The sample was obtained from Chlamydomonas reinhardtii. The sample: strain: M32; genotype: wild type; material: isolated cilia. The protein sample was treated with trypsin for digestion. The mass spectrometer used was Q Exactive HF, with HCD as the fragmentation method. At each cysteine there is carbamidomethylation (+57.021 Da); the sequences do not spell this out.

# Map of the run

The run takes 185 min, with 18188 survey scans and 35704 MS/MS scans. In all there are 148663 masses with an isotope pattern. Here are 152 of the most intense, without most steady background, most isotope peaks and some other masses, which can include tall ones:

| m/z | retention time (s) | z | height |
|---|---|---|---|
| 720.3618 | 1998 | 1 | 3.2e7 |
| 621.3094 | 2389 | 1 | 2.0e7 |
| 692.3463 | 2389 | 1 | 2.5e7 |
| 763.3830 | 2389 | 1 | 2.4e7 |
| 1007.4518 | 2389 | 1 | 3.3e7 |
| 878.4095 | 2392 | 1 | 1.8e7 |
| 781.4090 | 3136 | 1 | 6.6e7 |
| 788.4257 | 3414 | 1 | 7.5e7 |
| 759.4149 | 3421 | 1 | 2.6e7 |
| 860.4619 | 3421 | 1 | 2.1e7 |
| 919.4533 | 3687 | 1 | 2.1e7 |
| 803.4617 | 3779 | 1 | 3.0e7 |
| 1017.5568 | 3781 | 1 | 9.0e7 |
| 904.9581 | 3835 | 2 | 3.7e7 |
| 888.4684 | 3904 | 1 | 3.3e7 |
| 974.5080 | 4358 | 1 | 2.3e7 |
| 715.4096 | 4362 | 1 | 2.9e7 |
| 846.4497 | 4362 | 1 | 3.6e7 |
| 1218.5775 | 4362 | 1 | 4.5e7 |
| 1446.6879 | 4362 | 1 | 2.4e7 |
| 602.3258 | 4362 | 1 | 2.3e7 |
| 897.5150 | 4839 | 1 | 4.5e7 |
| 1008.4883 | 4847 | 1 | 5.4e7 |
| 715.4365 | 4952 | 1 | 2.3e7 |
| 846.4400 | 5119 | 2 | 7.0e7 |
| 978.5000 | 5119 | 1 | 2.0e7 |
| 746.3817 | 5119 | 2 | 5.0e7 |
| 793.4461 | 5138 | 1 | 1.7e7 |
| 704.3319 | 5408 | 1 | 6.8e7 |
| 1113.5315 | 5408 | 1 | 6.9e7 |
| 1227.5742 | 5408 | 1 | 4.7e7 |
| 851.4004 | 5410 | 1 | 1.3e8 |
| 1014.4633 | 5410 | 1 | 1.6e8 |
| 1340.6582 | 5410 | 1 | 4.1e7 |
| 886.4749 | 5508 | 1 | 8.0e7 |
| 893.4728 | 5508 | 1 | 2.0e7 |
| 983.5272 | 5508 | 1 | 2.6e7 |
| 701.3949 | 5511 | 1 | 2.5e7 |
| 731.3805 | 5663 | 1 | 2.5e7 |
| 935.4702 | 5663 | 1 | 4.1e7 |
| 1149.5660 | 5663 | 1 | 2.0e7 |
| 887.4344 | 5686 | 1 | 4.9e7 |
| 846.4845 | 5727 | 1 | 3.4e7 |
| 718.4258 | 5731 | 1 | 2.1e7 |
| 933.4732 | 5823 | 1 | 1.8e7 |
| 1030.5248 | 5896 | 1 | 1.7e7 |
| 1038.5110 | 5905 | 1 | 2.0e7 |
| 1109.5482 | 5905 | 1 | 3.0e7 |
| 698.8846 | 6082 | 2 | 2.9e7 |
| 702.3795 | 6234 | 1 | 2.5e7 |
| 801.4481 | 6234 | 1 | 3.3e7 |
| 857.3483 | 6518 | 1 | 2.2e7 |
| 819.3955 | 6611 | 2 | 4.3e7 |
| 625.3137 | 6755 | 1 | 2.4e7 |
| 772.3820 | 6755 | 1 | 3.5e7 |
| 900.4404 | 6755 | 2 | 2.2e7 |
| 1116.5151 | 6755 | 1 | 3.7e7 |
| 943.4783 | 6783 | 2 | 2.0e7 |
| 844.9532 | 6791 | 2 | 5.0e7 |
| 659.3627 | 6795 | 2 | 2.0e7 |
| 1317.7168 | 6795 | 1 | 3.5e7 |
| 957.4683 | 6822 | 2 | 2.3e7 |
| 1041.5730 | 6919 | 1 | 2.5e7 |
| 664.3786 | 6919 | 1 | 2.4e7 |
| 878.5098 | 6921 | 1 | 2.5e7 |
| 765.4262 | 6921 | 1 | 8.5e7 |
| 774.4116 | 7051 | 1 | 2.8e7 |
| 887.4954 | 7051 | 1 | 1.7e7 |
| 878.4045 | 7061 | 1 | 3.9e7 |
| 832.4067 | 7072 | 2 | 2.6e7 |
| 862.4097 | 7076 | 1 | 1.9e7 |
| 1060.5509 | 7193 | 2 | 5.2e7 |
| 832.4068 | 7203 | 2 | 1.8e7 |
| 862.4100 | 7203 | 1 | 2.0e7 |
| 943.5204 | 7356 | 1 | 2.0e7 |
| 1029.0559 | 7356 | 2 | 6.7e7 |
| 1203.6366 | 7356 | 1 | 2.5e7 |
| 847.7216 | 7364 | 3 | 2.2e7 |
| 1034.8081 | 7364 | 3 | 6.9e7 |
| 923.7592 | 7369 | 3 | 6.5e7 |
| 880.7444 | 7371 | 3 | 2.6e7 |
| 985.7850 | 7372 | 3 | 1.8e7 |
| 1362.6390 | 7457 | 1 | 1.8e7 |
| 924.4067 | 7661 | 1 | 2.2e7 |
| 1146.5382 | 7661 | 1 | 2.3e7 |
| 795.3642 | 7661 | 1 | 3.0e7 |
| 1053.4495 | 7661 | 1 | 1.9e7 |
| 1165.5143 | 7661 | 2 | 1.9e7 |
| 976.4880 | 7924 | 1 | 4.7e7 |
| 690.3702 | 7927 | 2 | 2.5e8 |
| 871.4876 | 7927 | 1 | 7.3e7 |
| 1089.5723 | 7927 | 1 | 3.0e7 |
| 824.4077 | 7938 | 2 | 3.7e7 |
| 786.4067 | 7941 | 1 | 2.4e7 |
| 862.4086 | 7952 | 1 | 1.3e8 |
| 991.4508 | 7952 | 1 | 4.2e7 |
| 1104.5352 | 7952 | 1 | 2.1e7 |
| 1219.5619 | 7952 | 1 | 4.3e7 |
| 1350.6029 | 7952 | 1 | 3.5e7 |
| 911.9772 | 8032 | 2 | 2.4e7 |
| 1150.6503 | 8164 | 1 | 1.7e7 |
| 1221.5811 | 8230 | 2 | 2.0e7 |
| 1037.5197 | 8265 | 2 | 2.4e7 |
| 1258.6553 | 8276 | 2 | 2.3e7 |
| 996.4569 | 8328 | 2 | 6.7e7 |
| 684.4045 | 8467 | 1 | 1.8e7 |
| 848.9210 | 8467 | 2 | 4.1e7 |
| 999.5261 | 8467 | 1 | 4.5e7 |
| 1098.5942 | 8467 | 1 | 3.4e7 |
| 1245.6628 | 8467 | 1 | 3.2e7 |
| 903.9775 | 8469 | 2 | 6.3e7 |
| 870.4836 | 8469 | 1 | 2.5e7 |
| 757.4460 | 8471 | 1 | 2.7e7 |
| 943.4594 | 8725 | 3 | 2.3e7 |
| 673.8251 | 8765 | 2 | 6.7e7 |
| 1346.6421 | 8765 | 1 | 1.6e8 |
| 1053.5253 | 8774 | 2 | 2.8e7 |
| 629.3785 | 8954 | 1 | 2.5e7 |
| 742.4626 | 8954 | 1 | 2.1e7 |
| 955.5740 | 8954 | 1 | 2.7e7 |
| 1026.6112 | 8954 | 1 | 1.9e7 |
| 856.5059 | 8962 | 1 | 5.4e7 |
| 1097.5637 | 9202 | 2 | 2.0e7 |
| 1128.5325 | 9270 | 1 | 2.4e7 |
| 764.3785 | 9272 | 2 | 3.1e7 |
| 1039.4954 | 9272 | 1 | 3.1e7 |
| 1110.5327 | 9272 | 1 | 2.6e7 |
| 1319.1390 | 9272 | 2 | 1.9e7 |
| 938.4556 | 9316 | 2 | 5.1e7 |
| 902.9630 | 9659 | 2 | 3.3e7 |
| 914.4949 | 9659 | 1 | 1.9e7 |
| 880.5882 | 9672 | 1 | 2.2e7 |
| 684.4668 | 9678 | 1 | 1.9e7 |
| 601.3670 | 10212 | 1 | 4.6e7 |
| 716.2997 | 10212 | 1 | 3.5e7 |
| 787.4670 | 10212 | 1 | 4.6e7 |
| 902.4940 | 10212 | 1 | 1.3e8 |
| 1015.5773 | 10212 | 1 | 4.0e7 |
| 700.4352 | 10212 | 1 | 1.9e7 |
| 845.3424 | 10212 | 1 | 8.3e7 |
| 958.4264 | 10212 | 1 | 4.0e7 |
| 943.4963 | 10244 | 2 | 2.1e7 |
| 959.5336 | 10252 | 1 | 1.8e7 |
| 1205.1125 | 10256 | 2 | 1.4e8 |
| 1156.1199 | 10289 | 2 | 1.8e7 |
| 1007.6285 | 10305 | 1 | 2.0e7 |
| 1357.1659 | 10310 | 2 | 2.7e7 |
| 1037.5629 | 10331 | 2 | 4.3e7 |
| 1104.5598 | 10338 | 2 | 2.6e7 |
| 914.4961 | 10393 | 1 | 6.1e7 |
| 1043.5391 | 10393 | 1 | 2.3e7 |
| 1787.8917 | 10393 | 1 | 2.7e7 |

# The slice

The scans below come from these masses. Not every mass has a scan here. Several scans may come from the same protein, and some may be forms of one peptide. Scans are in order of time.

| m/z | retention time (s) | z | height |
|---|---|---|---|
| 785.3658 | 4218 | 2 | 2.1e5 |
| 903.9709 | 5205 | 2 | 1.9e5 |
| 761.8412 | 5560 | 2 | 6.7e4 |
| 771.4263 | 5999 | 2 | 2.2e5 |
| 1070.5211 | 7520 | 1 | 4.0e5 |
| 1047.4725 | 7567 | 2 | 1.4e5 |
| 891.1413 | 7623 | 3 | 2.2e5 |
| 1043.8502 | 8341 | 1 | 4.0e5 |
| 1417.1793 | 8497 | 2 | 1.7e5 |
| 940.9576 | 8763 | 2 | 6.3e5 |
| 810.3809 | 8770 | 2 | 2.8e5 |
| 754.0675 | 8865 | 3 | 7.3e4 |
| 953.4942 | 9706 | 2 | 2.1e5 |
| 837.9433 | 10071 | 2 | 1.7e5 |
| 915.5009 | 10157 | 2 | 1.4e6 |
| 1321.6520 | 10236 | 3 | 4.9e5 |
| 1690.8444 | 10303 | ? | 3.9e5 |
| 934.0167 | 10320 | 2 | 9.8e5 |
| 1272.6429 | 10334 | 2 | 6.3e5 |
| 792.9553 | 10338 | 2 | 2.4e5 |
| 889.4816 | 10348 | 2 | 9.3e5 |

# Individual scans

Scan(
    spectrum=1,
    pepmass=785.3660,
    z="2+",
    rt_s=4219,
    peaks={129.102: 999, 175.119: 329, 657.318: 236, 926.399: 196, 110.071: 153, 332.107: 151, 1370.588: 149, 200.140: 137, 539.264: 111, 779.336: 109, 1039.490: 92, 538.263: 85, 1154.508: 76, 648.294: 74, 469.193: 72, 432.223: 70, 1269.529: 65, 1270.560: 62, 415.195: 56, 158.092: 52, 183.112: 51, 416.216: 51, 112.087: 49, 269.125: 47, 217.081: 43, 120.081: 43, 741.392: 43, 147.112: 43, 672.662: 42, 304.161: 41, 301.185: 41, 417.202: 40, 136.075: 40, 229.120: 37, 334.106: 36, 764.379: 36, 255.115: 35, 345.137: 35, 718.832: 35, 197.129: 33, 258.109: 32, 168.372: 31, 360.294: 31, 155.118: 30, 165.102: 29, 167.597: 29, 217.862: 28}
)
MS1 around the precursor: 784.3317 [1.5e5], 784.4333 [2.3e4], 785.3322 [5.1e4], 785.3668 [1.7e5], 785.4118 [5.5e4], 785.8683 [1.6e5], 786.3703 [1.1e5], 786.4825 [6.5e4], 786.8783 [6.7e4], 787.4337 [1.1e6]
Ions assigned: 112.087 [imm R-NH3], 120.081 [imm F], 158.092 [y1-NH3], 175.119 [y1], 183.112 [b2-NH3], 200.140 [b2], 301.185 [b3], 304.161 [y2], 332.107 [int(TDD)], 415.195 [y3-NH3], 416.216 [b4], 432.223 [y3], 648.294 [y5], 779.336 [y6], 926.399 [y7], 1039.490 [y8], 1154.508 [y9], 1269.529 [y10], 1370.588 [y11]
Sequences that fit: {"AKTDDIFMSEQER": 0.99}

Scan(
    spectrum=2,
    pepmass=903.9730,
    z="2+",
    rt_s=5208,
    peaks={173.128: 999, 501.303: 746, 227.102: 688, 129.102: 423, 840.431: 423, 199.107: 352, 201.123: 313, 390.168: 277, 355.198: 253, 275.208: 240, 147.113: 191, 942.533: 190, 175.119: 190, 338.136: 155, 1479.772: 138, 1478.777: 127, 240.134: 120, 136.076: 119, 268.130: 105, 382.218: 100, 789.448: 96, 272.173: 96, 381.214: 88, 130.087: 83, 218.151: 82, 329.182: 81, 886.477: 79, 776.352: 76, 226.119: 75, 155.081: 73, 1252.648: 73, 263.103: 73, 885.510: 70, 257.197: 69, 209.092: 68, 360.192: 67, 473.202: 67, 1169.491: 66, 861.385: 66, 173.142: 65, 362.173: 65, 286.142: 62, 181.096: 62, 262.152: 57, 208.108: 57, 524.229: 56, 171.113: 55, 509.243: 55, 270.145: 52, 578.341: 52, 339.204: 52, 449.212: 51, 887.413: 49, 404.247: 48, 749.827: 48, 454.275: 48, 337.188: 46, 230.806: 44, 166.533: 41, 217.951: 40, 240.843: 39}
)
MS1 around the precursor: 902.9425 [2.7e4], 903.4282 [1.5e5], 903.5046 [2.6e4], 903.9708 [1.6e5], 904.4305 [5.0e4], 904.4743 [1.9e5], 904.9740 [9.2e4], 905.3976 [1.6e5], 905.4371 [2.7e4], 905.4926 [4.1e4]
Ions assigned: 129.102 [y1-H2O], 130.087 [y1-NH3], 136.076 [imm Y], 147.113 [y1], 173.128 [a2], 201.123 [b2], 257.197 [y2-H2O], 268.130 [int(PST-H2O)], 275.208 [y2], 286.142 [int(PST)], 329.182 [b3], 337.188 [int(PEK-H2O)], 339.204 [int(IQP)], 355.198 [int(PEK)], 390.168 [int(PEY)], 404.247 [y3], 501.303 [y4], 885.510 [y8], 942.533 [y9], 1252.648 [y11], 1478.777 [y13], 1479.772 [y13 isotope]
Sequences that fit: {"SIQPEYFGPSTVPEKK": 0.99}

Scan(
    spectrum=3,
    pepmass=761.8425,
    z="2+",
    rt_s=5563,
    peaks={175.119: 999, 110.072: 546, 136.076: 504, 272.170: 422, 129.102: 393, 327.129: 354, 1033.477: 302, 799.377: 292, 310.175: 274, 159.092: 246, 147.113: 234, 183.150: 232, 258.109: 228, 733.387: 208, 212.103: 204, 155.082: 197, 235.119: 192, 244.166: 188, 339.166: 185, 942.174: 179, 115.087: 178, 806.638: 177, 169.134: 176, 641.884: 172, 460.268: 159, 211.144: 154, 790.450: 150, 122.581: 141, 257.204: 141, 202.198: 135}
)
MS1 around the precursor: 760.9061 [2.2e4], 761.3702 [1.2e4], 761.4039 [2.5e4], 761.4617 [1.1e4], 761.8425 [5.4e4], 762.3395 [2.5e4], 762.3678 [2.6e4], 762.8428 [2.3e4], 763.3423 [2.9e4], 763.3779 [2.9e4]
Ions assigned: 110.072 [imm H], 136.076 [imm Y], 175.119 [y1], 212.103 [b2], 235.119 [int(PH)], 327.129 [b3], 799.377 [y6], 1033.477 [y8]
Sequences that fit: {"PNDYPHYEFNAR": 0.80}

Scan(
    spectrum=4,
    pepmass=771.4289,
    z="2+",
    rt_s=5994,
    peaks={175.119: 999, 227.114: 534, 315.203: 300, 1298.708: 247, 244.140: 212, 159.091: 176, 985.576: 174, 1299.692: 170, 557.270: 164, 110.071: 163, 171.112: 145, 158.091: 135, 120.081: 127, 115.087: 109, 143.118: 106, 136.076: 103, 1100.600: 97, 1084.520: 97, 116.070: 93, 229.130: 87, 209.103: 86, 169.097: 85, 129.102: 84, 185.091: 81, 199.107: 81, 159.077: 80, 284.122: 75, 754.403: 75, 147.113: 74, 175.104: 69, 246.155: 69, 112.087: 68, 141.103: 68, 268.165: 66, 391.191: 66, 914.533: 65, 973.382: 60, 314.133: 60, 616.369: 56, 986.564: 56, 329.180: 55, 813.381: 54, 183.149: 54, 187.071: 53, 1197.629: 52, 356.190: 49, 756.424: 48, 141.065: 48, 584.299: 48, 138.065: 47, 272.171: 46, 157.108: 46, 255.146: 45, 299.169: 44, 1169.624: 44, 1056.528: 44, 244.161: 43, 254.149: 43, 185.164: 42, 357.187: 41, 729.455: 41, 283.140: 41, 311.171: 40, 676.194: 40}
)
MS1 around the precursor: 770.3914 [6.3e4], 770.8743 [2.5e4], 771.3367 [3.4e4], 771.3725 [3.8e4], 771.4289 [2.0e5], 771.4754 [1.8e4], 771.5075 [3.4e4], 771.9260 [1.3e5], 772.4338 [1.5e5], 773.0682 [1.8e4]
Ions assigned: 112.087 [imm R-NH3], 141.065 [int(SA-H2O)], 143.118 [int(VA-CO)], 157.108 [y1-H2O], 158.091 [y1-NH3], 159.077 [int(SA)], 171.112 [int(VA)], 175.119 [y1], 187.071 [int(DA)], 199.107 [int(PT)], 227.114 [b2-NH3], 229.130 [y2-NH3], 244.140 [b2], 246.155 [y2], 299.169 [int(NAL)], 314.133 [int(PTD)], 557.270 [b5], 616.369 [y6], 729.455 [y7], 813.381 [b8], 914.533 [y9], 985.576 [y10], 1084.520 [b11], 1100.600 [y11], 1169.624 [a12], 1197.629 [b12], 1298.708 [y13]
Sequences that fit: {"SRPTDANALSALVAR": 0.99}

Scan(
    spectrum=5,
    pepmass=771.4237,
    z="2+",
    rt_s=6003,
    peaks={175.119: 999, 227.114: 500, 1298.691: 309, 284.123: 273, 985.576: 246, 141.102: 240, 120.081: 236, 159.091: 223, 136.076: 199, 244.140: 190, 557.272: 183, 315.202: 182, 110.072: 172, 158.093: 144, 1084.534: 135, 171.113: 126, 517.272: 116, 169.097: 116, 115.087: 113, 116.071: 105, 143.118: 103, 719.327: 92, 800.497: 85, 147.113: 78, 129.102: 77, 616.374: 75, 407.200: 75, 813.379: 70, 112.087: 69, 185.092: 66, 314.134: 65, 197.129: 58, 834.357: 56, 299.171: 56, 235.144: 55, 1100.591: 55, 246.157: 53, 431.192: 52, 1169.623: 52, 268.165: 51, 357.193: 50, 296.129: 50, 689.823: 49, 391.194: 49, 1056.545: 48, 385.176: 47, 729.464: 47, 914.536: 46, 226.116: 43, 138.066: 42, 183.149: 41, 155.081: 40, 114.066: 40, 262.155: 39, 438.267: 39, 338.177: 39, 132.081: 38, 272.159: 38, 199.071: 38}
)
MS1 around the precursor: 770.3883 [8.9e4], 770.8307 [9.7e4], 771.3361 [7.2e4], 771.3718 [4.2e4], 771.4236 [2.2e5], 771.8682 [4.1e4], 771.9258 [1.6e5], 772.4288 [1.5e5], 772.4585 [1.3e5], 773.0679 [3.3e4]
Same precursor as scan 4 and at about the same time. Recurring here: scan 4's y1, y2, y6, y7, y9, y10, y11 and y13.
Ions assigned: 112.087 [imm R-NH3], 143.118 [int(VA-CO)], 158.093 [y1-NH3], 171.113 [int(VA)], 175.119 [y1], 227.114 [b2-NH3], 244.140 [b2], 246.157 [y2], 272.159 [int(ALS)], 299.171 [int(NAL)], 314.134 [int(PTD)], 407.200 [b8++], 557.272 [b5], 616.374 [y6], 729.464 [y7], 800.497 [y8], 813.379 [b8], 914.536 [y9], 985.576 [y10], 1056.545 [a11], 1084.534 [b11], 1100.591 [y11], 1298.691 [y13]
Sequences that fit: {"SRPTDANALSALVAR": 0.99}

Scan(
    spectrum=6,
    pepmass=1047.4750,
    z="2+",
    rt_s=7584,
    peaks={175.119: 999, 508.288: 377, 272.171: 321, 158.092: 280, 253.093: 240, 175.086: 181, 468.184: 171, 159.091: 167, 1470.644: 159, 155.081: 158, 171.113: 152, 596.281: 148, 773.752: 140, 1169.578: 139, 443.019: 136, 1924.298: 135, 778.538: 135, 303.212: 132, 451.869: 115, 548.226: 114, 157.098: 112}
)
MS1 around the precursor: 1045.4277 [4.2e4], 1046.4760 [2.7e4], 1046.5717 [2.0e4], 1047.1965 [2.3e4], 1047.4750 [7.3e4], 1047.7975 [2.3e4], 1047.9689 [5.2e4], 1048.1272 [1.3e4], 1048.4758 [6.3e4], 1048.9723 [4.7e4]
Ions assigned: 157.098 [b2], 158.092 [y1-NH3], 159.091 [imm W], 175.119 [y1], 253.093 [int(HD)], 508.288 [y4], 1169.578 [y11], 1470.644 [y13]
Sequences that fit: {"GVDTGGHDWEGAAFADAYVR": 0.90}

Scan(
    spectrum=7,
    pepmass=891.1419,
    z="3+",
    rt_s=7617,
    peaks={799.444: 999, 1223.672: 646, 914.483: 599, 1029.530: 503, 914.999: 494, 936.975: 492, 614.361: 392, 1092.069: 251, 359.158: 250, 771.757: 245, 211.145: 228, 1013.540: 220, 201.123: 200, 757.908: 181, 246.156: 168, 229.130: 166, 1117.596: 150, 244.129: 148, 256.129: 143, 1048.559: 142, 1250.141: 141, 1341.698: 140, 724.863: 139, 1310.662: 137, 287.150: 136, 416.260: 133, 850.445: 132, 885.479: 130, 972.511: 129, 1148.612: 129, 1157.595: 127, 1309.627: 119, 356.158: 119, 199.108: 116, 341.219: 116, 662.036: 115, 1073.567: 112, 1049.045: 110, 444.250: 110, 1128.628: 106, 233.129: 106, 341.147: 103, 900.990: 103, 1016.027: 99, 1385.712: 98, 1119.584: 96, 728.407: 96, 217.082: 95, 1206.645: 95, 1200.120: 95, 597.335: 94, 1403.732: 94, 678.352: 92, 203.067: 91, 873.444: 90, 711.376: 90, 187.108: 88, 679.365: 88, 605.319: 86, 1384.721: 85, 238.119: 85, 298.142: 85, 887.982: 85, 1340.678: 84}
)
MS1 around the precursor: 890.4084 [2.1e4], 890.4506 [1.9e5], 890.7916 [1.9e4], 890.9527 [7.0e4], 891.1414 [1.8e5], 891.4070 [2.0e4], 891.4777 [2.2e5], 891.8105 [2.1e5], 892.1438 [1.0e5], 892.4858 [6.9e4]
Ions assigned: 187.108 [int(VS)], 199.108 [int(PT)], 201.123 [int(LS)], 203.067 [int(SD)], 211.145 [int(PI)], 217.082 [int(SE)], 229.130 [y2-NH3], 238.119 [int(PTG-H2O)], 244.129 [b3], 246.156 [y2], 256.129 [int(PTG)], 341.147 [b4-H2O], 359.158 [b4], 416.260 [y4], 597.335 [y6-NH3], 605.319 [int(PGFFR)], 614.361 [y6], 711.376 [y7-NH3], 724.863 [b13++], 728.407 [y7], 799.444 [y8], 914.483 [y9], 936.975 [b17++], 972.511 [b18++], 1013.540 [y10], 1029.530 [b19++], 1048.559 [y19-NH3++], 1092.069 [y20-NH3++], 1119.584 [b21-H2O++], 1148.612 [y21-NH3++], 1206.645 [y12-NH3], 1223.672 [y12]
Sequences that fit: {"GVSDLSERPGFFRPIVDANPTGIAR": 0.90}

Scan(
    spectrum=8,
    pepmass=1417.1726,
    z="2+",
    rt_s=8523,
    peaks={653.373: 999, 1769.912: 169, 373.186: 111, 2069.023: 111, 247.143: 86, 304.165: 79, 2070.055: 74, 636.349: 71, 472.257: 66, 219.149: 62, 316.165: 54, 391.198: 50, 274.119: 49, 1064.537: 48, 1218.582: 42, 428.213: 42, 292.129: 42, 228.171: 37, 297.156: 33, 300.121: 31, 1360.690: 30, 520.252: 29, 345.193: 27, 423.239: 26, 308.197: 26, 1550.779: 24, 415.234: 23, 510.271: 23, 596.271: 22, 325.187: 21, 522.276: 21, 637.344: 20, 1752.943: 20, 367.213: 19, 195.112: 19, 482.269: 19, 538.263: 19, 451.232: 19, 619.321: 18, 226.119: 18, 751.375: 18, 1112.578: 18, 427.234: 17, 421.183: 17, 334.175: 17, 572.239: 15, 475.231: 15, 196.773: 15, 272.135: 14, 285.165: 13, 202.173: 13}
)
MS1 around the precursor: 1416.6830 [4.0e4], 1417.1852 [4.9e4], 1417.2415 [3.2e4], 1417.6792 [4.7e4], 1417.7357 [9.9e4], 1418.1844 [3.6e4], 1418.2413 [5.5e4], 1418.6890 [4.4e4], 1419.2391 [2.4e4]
Ions assigned: 285.165 [b2], 522.276 [y4], 619.321 [y5]
Sequences that fit: {"QRAN(deam)FYNNIATEM(ox)VQCQKPMMLK selected as M+1": 0.15, "QRANFYN(deam)NIATEM(ox)VQCQKPMMLK selected as M+1": 0.15, "QRANFYNN(deam)IATEM(ox)VQCQKPMMLK selected as M+1": 0.10, "QRANFYNNIATEM(ox)VQCQKPMMLK selected as M+2": 0.05}
The 1 Da shift has two readings: isotope or deamidation.

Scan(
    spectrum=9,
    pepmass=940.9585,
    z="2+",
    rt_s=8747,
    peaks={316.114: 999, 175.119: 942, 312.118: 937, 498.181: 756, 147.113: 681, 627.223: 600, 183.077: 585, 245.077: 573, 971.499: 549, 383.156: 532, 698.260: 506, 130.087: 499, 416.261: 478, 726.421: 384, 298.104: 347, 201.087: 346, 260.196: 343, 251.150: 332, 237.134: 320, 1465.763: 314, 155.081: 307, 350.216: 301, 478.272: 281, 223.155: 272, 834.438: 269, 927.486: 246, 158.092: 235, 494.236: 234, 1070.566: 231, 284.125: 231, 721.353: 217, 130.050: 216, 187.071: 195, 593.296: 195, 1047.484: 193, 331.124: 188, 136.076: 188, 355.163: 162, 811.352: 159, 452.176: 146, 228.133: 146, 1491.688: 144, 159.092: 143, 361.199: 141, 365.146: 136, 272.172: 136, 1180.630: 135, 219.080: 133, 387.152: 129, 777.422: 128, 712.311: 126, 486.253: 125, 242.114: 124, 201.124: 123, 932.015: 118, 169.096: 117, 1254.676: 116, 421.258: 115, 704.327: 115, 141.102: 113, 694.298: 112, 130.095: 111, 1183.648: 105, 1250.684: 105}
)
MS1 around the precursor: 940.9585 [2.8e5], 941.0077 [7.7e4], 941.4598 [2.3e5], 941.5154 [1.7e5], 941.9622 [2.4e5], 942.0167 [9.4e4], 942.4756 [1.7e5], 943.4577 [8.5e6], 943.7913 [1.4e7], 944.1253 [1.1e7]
Ions assigned: 130.087 [y1-NH3], 147.113 [y1], 155.081 [a2], 183.077 [b2], 187.071 [int(AD)], 201.087 [int(AE)], 219.080 [int(SM)], 223.155 [int(HI-CO)], 237.134 [int(VH)], 245.077 [int(DE)], 251.150 [int(HI)], 260.196 [y2], 284.125 [a3], 298.104 [int(EAD-H2O)], 312.118 [b3], 316.114 [int(EAD)], 331.124 [int(QDS)], 350.216 [int(LVH)], 355.163 [a4], 365.146 [b4-H2O], 383.156 [b4], 387.152 [int(AEAD)], 421.258 [int(ALVH)], 478.272 [y4], 486.253 [y8++], 494.236 [int(HIQD)], 498.181 [b5], 593.296 [y5], 627.223 [b6], 698.260 [b7], 704.327 [y6-NH3], 721.353 [y6], 811.352 [b8], 834.438 [y7], 971.499 [y8], 1047.484 [b10], 1070.566 [y9], 1183.648 [y10], 1254.676 [y11]
Sequences that fit: {"(pyro)-QAEADEALVHIQDSMLK": 0.99}

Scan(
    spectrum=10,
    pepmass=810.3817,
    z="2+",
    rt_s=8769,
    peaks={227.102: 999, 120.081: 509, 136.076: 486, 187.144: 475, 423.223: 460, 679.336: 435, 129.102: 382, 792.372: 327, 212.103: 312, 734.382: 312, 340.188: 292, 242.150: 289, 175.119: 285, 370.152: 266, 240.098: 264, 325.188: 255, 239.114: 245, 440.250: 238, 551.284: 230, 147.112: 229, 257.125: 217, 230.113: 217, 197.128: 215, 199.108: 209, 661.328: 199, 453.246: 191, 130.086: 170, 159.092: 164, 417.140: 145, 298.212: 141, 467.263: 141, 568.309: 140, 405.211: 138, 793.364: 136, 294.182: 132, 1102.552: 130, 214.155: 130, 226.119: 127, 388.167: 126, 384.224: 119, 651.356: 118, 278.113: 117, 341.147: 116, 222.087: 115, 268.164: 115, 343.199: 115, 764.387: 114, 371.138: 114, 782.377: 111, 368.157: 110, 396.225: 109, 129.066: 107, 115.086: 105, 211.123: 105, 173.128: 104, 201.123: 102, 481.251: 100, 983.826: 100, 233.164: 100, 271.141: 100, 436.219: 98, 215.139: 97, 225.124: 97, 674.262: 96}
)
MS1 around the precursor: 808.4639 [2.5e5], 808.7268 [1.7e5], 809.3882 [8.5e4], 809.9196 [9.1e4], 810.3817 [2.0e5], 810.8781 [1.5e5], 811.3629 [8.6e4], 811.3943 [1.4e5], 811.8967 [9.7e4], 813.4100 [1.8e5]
Ions assigned: no ion series assigned
Sequences that fit: no confident match

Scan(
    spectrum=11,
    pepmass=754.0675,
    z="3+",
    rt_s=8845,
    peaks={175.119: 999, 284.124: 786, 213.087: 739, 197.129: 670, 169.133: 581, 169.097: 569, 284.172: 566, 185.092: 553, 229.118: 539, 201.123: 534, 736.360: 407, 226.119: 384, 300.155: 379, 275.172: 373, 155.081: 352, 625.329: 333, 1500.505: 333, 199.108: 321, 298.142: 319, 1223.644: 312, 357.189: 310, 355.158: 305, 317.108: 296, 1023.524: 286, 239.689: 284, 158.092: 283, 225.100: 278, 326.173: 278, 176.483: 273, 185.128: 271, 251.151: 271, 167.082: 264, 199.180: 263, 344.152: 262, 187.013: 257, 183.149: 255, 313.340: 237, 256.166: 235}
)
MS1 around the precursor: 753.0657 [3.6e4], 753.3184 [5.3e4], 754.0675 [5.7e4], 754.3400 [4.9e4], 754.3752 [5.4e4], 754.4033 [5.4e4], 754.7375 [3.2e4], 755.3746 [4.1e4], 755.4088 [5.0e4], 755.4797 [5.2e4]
Ions assigned: 158.092 [y1-NH3], 175.119 [y1], 185.092 [a2], 213.087 [b2], 284.124 [b3], 298.142 [y6-NH3++], 300.155 [int(ALD)], 1023.524 [y10], 1223.644 [y12]
Sequences that fit: {"DPALDLDLALVTPEKGPEGPGR": 0.90}

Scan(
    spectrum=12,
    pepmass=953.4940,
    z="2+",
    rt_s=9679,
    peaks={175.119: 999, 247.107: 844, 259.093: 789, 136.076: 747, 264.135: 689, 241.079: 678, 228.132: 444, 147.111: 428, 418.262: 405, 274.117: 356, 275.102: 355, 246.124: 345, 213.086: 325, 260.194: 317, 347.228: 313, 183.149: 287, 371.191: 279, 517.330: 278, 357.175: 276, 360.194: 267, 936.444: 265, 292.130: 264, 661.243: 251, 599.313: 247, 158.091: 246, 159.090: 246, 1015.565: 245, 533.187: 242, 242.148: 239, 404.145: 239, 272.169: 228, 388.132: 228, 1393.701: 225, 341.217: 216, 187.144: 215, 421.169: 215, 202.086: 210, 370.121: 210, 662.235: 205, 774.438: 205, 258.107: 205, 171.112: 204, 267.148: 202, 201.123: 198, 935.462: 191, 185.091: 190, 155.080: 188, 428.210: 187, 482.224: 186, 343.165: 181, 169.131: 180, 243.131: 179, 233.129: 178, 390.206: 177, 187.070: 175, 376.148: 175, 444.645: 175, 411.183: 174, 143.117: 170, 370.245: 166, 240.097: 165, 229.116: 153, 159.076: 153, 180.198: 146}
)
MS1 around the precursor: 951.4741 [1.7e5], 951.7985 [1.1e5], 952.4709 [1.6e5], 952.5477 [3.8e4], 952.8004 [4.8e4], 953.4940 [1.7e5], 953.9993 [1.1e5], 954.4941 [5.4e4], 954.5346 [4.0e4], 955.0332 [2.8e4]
Ions assigned: 136.076 [imm Y], 147.111 [y1], 242.148 [int(AAV)], 258.107 [int(DAA)], 260.194 [y2], 264.135 [a2], 274.117 [b2-H2O], 275.102 [b2-NH3], 292.130 [b2], 341.217 [int(LVQ)], 347.228 [y3], 357.175 [int(QLD)], 370.121 [int(EEE-H2O)], 371.191 [int(LDAA)], 388.132 [int(EEE)], 404.145 [b3-NH3], 418.262 [y4], 421.169 [b3], 428.210 [int(QLDA)], 517.330 [y5], 533.187 [b4-NH3], 661.243 [b5-H2O], 662.235 [b5-NH3], 774.438 [y8], 1015.565 [y10]
Sequences that fit: {"QYEEELVQLDAAVASLK": 0.99}

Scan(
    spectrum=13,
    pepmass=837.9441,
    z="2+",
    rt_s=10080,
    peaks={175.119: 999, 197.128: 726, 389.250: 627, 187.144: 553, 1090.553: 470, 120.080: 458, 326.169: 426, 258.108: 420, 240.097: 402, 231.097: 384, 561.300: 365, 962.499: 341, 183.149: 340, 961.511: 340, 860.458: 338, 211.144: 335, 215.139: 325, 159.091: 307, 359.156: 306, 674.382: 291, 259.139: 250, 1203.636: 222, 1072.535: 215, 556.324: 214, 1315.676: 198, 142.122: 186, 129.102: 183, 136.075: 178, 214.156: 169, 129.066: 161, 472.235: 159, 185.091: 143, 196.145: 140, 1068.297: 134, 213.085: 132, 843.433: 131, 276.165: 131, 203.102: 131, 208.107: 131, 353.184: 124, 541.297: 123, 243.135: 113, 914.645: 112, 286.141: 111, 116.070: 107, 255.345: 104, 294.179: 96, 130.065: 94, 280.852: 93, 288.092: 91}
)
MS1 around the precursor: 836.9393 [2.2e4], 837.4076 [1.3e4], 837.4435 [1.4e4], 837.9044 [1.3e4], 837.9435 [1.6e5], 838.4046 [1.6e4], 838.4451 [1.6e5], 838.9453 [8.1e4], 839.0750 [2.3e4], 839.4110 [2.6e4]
Ions assigned: 159.091 [imm W], 175.119 [y1], 187.144 [a2], 197.128 [b2-H2O], 203.102 [int(TE-CO)], 213.085 [int(TE-H2O)], 215.139 [b2], 231.097 [int(TE)], 240.097 [int(EQ-H2O)], 243.135 [int(IE)], 258.108 [int(EQ)], 259.139 [y2-NH3], 276.165 [y2], 286.141 [int(LGD)], 326.169 [b3-H2O], 359.156 [int(TEQ)], 389.250 [y3], 472.235 [b4], 561.300 [y5], 674.382 [y6], 843.433 [y7-NH3], 860.458 [y7], 961.511 [y8], 1072.535 [y9-H2O], 1090.553 [y9], 1203.636 [y10]
Sequences that fit: {"ITEQIETWLGDLTR": 0.99}

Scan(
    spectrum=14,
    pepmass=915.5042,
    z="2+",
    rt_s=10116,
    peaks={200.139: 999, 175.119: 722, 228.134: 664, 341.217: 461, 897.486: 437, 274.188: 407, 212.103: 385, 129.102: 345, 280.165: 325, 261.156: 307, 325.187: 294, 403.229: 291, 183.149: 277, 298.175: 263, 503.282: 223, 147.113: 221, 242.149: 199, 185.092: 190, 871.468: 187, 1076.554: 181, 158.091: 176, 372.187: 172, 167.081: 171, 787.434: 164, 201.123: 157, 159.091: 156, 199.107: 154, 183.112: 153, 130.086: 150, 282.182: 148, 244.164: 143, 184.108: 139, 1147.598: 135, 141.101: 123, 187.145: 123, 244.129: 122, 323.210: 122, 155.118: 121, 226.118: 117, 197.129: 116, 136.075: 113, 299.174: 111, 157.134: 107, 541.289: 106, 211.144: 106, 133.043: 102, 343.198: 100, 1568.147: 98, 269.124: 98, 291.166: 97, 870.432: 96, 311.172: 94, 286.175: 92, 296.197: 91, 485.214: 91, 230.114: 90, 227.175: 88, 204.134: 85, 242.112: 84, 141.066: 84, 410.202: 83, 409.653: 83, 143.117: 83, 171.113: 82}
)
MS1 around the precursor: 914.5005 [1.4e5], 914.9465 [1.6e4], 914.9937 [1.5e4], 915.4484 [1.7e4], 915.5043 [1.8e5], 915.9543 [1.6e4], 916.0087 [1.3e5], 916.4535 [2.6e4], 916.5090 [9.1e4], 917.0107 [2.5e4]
Ions assigned: 129.102 [y1-H2O], 130.086 [y1-NH3], 147.113 [y1], 200.139 [a2], 228.134 [b2], 244.129 [y2-NH3], 261.156 [y2], 286.175 [int(TLA)], 323.210 [b3-H2O], 325.187 [int(LQT-H2O)], 341.217 [b3], 343.198 [int(LQT)], 372.187 [y3-H2O], 503.282 [y4], 787.434 [y7], 1076.554 [y10], 1147.598 [y11]
Sequences that fit: {"NLLQTLATSTGNILENK": 0.99}

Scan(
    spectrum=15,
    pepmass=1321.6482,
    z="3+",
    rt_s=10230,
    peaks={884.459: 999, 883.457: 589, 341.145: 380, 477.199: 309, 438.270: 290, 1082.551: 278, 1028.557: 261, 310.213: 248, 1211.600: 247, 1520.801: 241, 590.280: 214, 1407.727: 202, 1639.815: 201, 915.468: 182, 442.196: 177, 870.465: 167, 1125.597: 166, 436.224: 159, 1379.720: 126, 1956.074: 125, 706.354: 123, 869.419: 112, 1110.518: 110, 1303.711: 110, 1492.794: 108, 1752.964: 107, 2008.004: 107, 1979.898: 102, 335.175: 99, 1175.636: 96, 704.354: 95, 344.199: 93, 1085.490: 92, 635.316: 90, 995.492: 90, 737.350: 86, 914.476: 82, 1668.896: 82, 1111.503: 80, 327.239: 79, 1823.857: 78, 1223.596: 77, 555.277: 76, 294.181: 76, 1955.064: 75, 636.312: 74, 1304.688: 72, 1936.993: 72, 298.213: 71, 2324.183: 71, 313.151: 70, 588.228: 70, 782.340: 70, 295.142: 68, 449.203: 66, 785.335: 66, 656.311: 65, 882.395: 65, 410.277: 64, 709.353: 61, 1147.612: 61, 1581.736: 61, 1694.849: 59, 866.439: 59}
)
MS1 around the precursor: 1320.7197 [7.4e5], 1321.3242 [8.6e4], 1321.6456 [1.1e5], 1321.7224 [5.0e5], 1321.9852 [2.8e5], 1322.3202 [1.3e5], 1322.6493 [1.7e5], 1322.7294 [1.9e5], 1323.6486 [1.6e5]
Ions assigned: 295.142 [int(PSQ-H2O)], 298.213 [b3], 310.213 [int(PVL)], 313.151 [int(PSQ)], 335.175 [y3], 341.145 [int(PGAD)], 436.224 [y4], 442.196 [int(PSQE)], 555.277 [int(PSQEL)], 635.316 [y6], 704.354 [b13++], 706.354 [y7], 869.419 [y8], 870.465 [b8], 1082.551 [b10], 1085.490 [y10], 1211.600 [b11], 1379.720 [a13], 1407.727 [b13], 1492.794 [a14], 1520.801 [b14], 1823.857 [y34-H2O++], 1979.898 [y19]
Sequences that fit: {"ALIEGETRPDEPVLFITTPGADPSQELSEYAAQTMGK selected as M+1": 0.85, "ALIEGETRPDEPVLFITTPGADPSQ(deam)ELSEYAAQTMGK": 0.05}
The 1 Da shift has two readings: isotope or deamidation.

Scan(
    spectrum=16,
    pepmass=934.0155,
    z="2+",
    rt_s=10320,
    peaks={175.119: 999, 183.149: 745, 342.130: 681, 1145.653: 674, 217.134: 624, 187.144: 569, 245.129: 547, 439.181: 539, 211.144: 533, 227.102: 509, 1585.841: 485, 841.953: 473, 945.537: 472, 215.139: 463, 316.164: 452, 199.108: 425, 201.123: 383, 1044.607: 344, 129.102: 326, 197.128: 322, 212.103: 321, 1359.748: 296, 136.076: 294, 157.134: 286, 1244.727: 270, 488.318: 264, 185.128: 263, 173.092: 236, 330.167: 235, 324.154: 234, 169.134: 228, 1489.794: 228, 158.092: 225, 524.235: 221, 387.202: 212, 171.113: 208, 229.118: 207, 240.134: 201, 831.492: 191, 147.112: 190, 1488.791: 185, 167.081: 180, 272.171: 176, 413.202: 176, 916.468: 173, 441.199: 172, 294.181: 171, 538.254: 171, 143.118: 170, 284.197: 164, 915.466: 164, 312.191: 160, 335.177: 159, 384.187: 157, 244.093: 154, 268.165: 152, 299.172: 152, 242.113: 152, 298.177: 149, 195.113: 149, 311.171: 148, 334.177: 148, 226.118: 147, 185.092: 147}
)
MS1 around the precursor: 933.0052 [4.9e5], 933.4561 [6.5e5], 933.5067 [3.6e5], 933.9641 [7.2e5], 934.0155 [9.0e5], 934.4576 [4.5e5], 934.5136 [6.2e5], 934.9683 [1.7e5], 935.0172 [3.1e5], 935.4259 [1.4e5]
Ions assigned: 157.134 [a2], 158.092 [y1-NH3], 175.119 [y1], 185.128 [b2], 324.154 [int(PPE)], 330.167 [int(IES)], 342.130 [int(PED)], 439.181 [int(PPED)], 441.199 [int(PEDV)], 488.318 [y4], 538.254 [int(PPEDV)], 831.492 [y7], 841.953 [y15++], 945.537 [y8], 1044.607 [y9], 1145.653 [y10], 1244.727 [y11], 1359.748 [y12], 1488.791 [y13], 1489.794 [y13 isotope], 1585.841 [y14]
Sequences that fit: {"ALPPEDVTVNTIESLLR": 0.99}

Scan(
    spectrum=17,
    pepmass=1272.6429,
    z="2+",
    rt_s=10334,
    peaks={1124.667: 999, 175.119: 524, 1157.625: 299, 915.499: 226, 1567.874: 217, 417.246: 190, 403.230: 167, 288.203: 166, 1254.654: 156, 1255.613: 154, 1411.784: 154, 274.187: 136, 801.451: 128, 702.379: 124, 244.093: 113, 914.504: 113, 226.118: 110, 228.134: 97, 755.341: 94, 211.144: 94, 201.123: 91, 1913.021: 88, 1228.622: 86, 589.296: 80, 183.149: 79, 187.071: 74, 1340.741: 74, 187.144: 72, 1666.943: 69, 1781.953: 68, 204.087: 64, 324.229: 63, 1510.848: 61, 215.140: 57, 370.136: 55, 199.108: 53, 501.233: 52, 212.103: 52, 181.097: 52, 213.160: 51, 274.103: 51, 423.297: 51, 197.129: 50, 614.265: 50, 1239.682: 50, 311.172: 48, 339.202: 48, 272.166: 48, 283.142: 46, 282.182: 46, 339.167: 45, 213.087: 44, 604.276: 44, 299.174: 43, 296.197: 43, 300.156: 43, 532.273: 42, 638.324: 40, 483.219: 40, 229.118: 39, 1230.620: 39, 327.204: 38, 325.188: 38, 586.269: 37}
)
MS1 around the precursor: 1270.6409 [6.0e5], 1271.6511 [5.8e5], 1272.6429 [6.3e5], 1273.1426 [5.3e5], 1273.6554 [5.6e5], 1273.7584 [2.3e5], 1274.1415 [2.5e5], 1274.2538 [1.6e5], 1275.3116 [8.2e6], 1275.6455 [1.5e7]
Ions assigned: 175.119 [y1], 183.149 [int(PL-CO)], 187.071 [int(GE)], 211.144 [int(PL)], 213.087 [int(DP)], 213.160 [int(IV)], 228.134 [int(GGI)], 244.093 [int(GEG)], 274.103 [int(SGE)], 288.203 [y2], 324.229 [int(PLI)], 327.204 [int(VGVA)], 417.246 [y3], 423.297 [int(PLIV)], 532.273 [y4], 589.296 [y5], 614.265 [b7-H2O], 702.379 [y6], 801.451 [y7], 1124.667 [y10], 1239.682 [y11], 1340.741 [y12], 1411.784 [y13], 1510.848 [y14], 1567.874 [y15], 1666.943 [y16], 1781.953 [y17], 1913.021 [y18]
Sequences that fit: {"MSGEGGIMDVGVATDPLIVLGDELR": 0.99}

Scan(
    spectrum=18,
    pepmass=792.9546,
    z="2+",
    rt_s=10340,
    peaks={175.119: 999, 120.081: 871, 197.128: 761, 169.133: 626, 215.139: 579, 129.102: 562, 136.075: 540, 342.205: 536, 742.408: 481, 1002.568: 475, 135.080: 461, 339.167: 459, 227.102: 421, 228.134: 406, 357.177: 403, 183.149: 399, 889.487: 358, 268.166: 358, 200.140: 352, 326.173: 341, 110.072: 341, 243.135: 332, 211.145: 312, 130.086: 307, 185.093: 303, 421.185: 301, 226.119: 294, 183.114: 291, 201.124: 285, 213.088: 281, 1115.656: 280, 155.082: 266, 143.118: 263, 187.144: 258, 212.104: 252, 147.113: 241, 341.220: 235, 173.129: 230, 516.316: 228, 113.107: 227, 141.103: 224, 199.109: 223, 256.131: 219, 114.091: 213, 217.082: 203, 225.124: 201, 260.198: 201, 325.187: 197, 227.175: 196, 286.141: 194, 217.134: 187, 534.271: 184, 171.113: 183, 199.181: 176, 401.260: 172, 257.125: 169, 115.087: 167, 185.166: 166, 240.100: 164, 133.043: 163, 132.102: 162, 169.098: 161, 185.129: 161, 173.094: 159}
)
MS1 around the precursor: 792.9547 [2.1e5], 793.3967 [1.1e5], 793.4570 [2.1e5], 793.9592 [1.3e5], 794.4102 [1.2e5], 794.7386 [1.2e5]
Ions assigned: 120.081 [imm F], 175.119 [y1], 215.139 [a2], 225.124 [b2-H2O], 243.135 [b2], 326.173 [int(PEV)], 339.167 [b3-H2O], 341.220 [int(LNL)], 342.205 [int(EVL)], 357.177 [b3], 516.316 [y4], 742.408 [y6], 889.487 [y7], 1002.568 [y8], 1115.656 [y9]
Sequences that fit: {"ELNLLLFPEVLER": 0.99}

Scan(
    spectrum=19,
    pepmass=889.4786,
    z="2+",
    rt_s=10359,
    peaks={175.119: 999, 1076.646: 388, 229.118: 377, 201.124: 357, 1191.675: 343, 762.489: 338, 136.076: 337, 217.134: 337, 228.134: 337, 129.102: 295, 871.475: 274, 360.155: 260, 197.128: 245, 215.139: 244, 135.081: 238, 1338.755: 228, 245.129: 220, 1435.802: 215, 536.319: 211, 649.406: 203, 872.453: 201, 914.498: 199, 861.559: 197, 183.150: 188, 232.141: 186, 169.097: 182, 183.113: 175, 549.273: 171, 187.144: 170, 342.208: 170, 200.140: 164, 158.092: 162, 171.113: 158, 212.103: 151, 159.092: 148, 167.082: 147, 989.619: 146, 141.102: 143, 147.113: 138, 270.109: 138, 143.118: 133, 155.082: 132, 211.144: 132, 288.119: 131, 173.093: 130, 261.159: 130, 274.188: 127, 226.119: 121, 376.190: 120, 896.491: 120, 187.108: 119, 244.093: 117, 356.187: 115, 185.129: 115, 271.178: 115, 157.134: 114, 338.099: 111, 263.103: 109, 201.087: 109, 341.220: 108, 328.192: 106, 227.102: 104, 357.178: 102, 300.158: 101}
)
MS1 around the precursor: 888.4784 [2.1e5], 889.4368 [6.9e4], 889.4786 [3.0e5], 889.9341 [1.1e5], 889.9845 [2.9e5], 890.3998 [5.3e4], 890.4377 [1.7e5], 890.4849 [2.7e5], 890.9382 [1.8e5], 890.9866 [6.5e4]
Ions assigned: 158.092 [y1-NH3], 175.119 [y1], 201.124 [a2], 229.118 [b2], 271.178 [y2-NH3], 341.220 [int(QVL)], 360.155 [int(PFD)], 536.319 [y4], 649.406 [y5], 762.489 [y6], 861.559 [y7], 989.619 [y8], 1076.646 [y9], 1191.675 [y10], 1338.755 [y11], 1435.802 [y12]
Sequences that fit: {"LDNPFDSQVLLTFLR": 0.99}

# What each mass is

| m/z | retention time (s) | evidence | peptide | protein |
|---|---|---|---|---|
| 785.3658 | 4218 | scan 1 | AKTDDIFMSEQER | Uncharacterized protein (A8J0X0) |
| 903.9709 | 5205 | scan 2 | SIQPEYFGPSTVPEKK | Uncharacterized protein (A8J0X0) |
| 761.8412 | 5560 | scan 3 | PNDYPHYEFNAR (uncertain) | DHC1B, if the peptide is right |
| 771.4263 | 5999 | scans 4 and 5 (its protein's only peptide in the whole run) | SRPTDANALSALVAR | Uncharacterized protein (A0A2K3DZT4) (rests on one peptide) |
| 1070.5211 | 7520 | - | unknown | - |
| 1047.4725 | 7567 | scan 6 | GVDTGGHDWEGAAFADAYVR | DHC1B |
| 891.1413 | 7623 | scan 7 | GVSDLSERPGFFRPIVDANPTGIAR | DHC1B |
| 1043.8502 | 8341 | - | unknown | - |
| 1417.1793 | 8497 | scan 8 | QRAN(deam)FYNNIATEM(ox)VQCQKPMMLK selected as M+1 (only a guess) | DHC1B, if the peptide is right |
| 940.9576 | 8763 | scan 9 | (pyro)-QAEADEALVHIQDSMLK | DHC1B |
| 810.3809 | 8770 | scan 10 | unknown | - |
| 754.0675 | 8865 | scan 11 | DPALDLDLALVTPEKGPEGPGR | Calpain catalytic domain-containing protein (A0A2K3DB06) |
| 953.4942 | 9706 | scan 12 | QYEEELVQLDAAVASLK | DHC1B |
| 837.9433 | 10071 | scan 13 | ITEQIETWLGDLTR | DHC1B |
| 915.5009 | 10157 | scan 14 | NLLQTLATSTGNILENK | DHC1B |
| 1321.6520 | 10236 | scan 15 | ALIEGETRPDEPVLFITTPGADPSQELSEYAAQTMGK selected as M+1 | DHC1B |
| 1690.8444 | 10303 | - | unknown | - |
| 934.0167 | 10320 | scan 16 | ALPPEDVTVNTIESLLR | Calpain catalytic domain-containing protein (A0A2K3DB06) |
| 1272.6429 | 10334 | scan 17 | MSGEGGIMDVGVATDPLIVLGDELR | DHC1B |
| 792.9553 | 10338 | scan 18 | ELNLLLFPEVLER | DHC1B |
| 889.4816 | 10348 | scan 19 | LDNPFDSQVLLTFLR | DHC1B |

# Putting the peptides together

- Scans 1 and 2: 2 peptides of Uncharacterized protein (CHLRE_02g145850v5, A8J0X0). These scans cover residues 41-56 and 438-450 of its 475 residues.
- Scans 6, 7, 9, 12, 13, 14, 15, 17, 18 and 19: 10 peptides of Cytoplasmic dynein 2 heavy chain 1 (DHC1B, Q9SMH5). These scans cover residues 333-352, 869-893, 1555-1568, 2272-2296, 2648-2660, 2945-2961, 3145-3161, 3458-3474, 3723-3759 and 3943-3957 of its 4334 residues. Scans 3 and 8 may belong here too.
- Scans 11 and 16: 2 peptides of Calpain catalytic domain-containing protein (CHLRE_10g448850v5, A0A2K3DB06). These scans cover residues 44-60 and 663-684 of its 891 residues.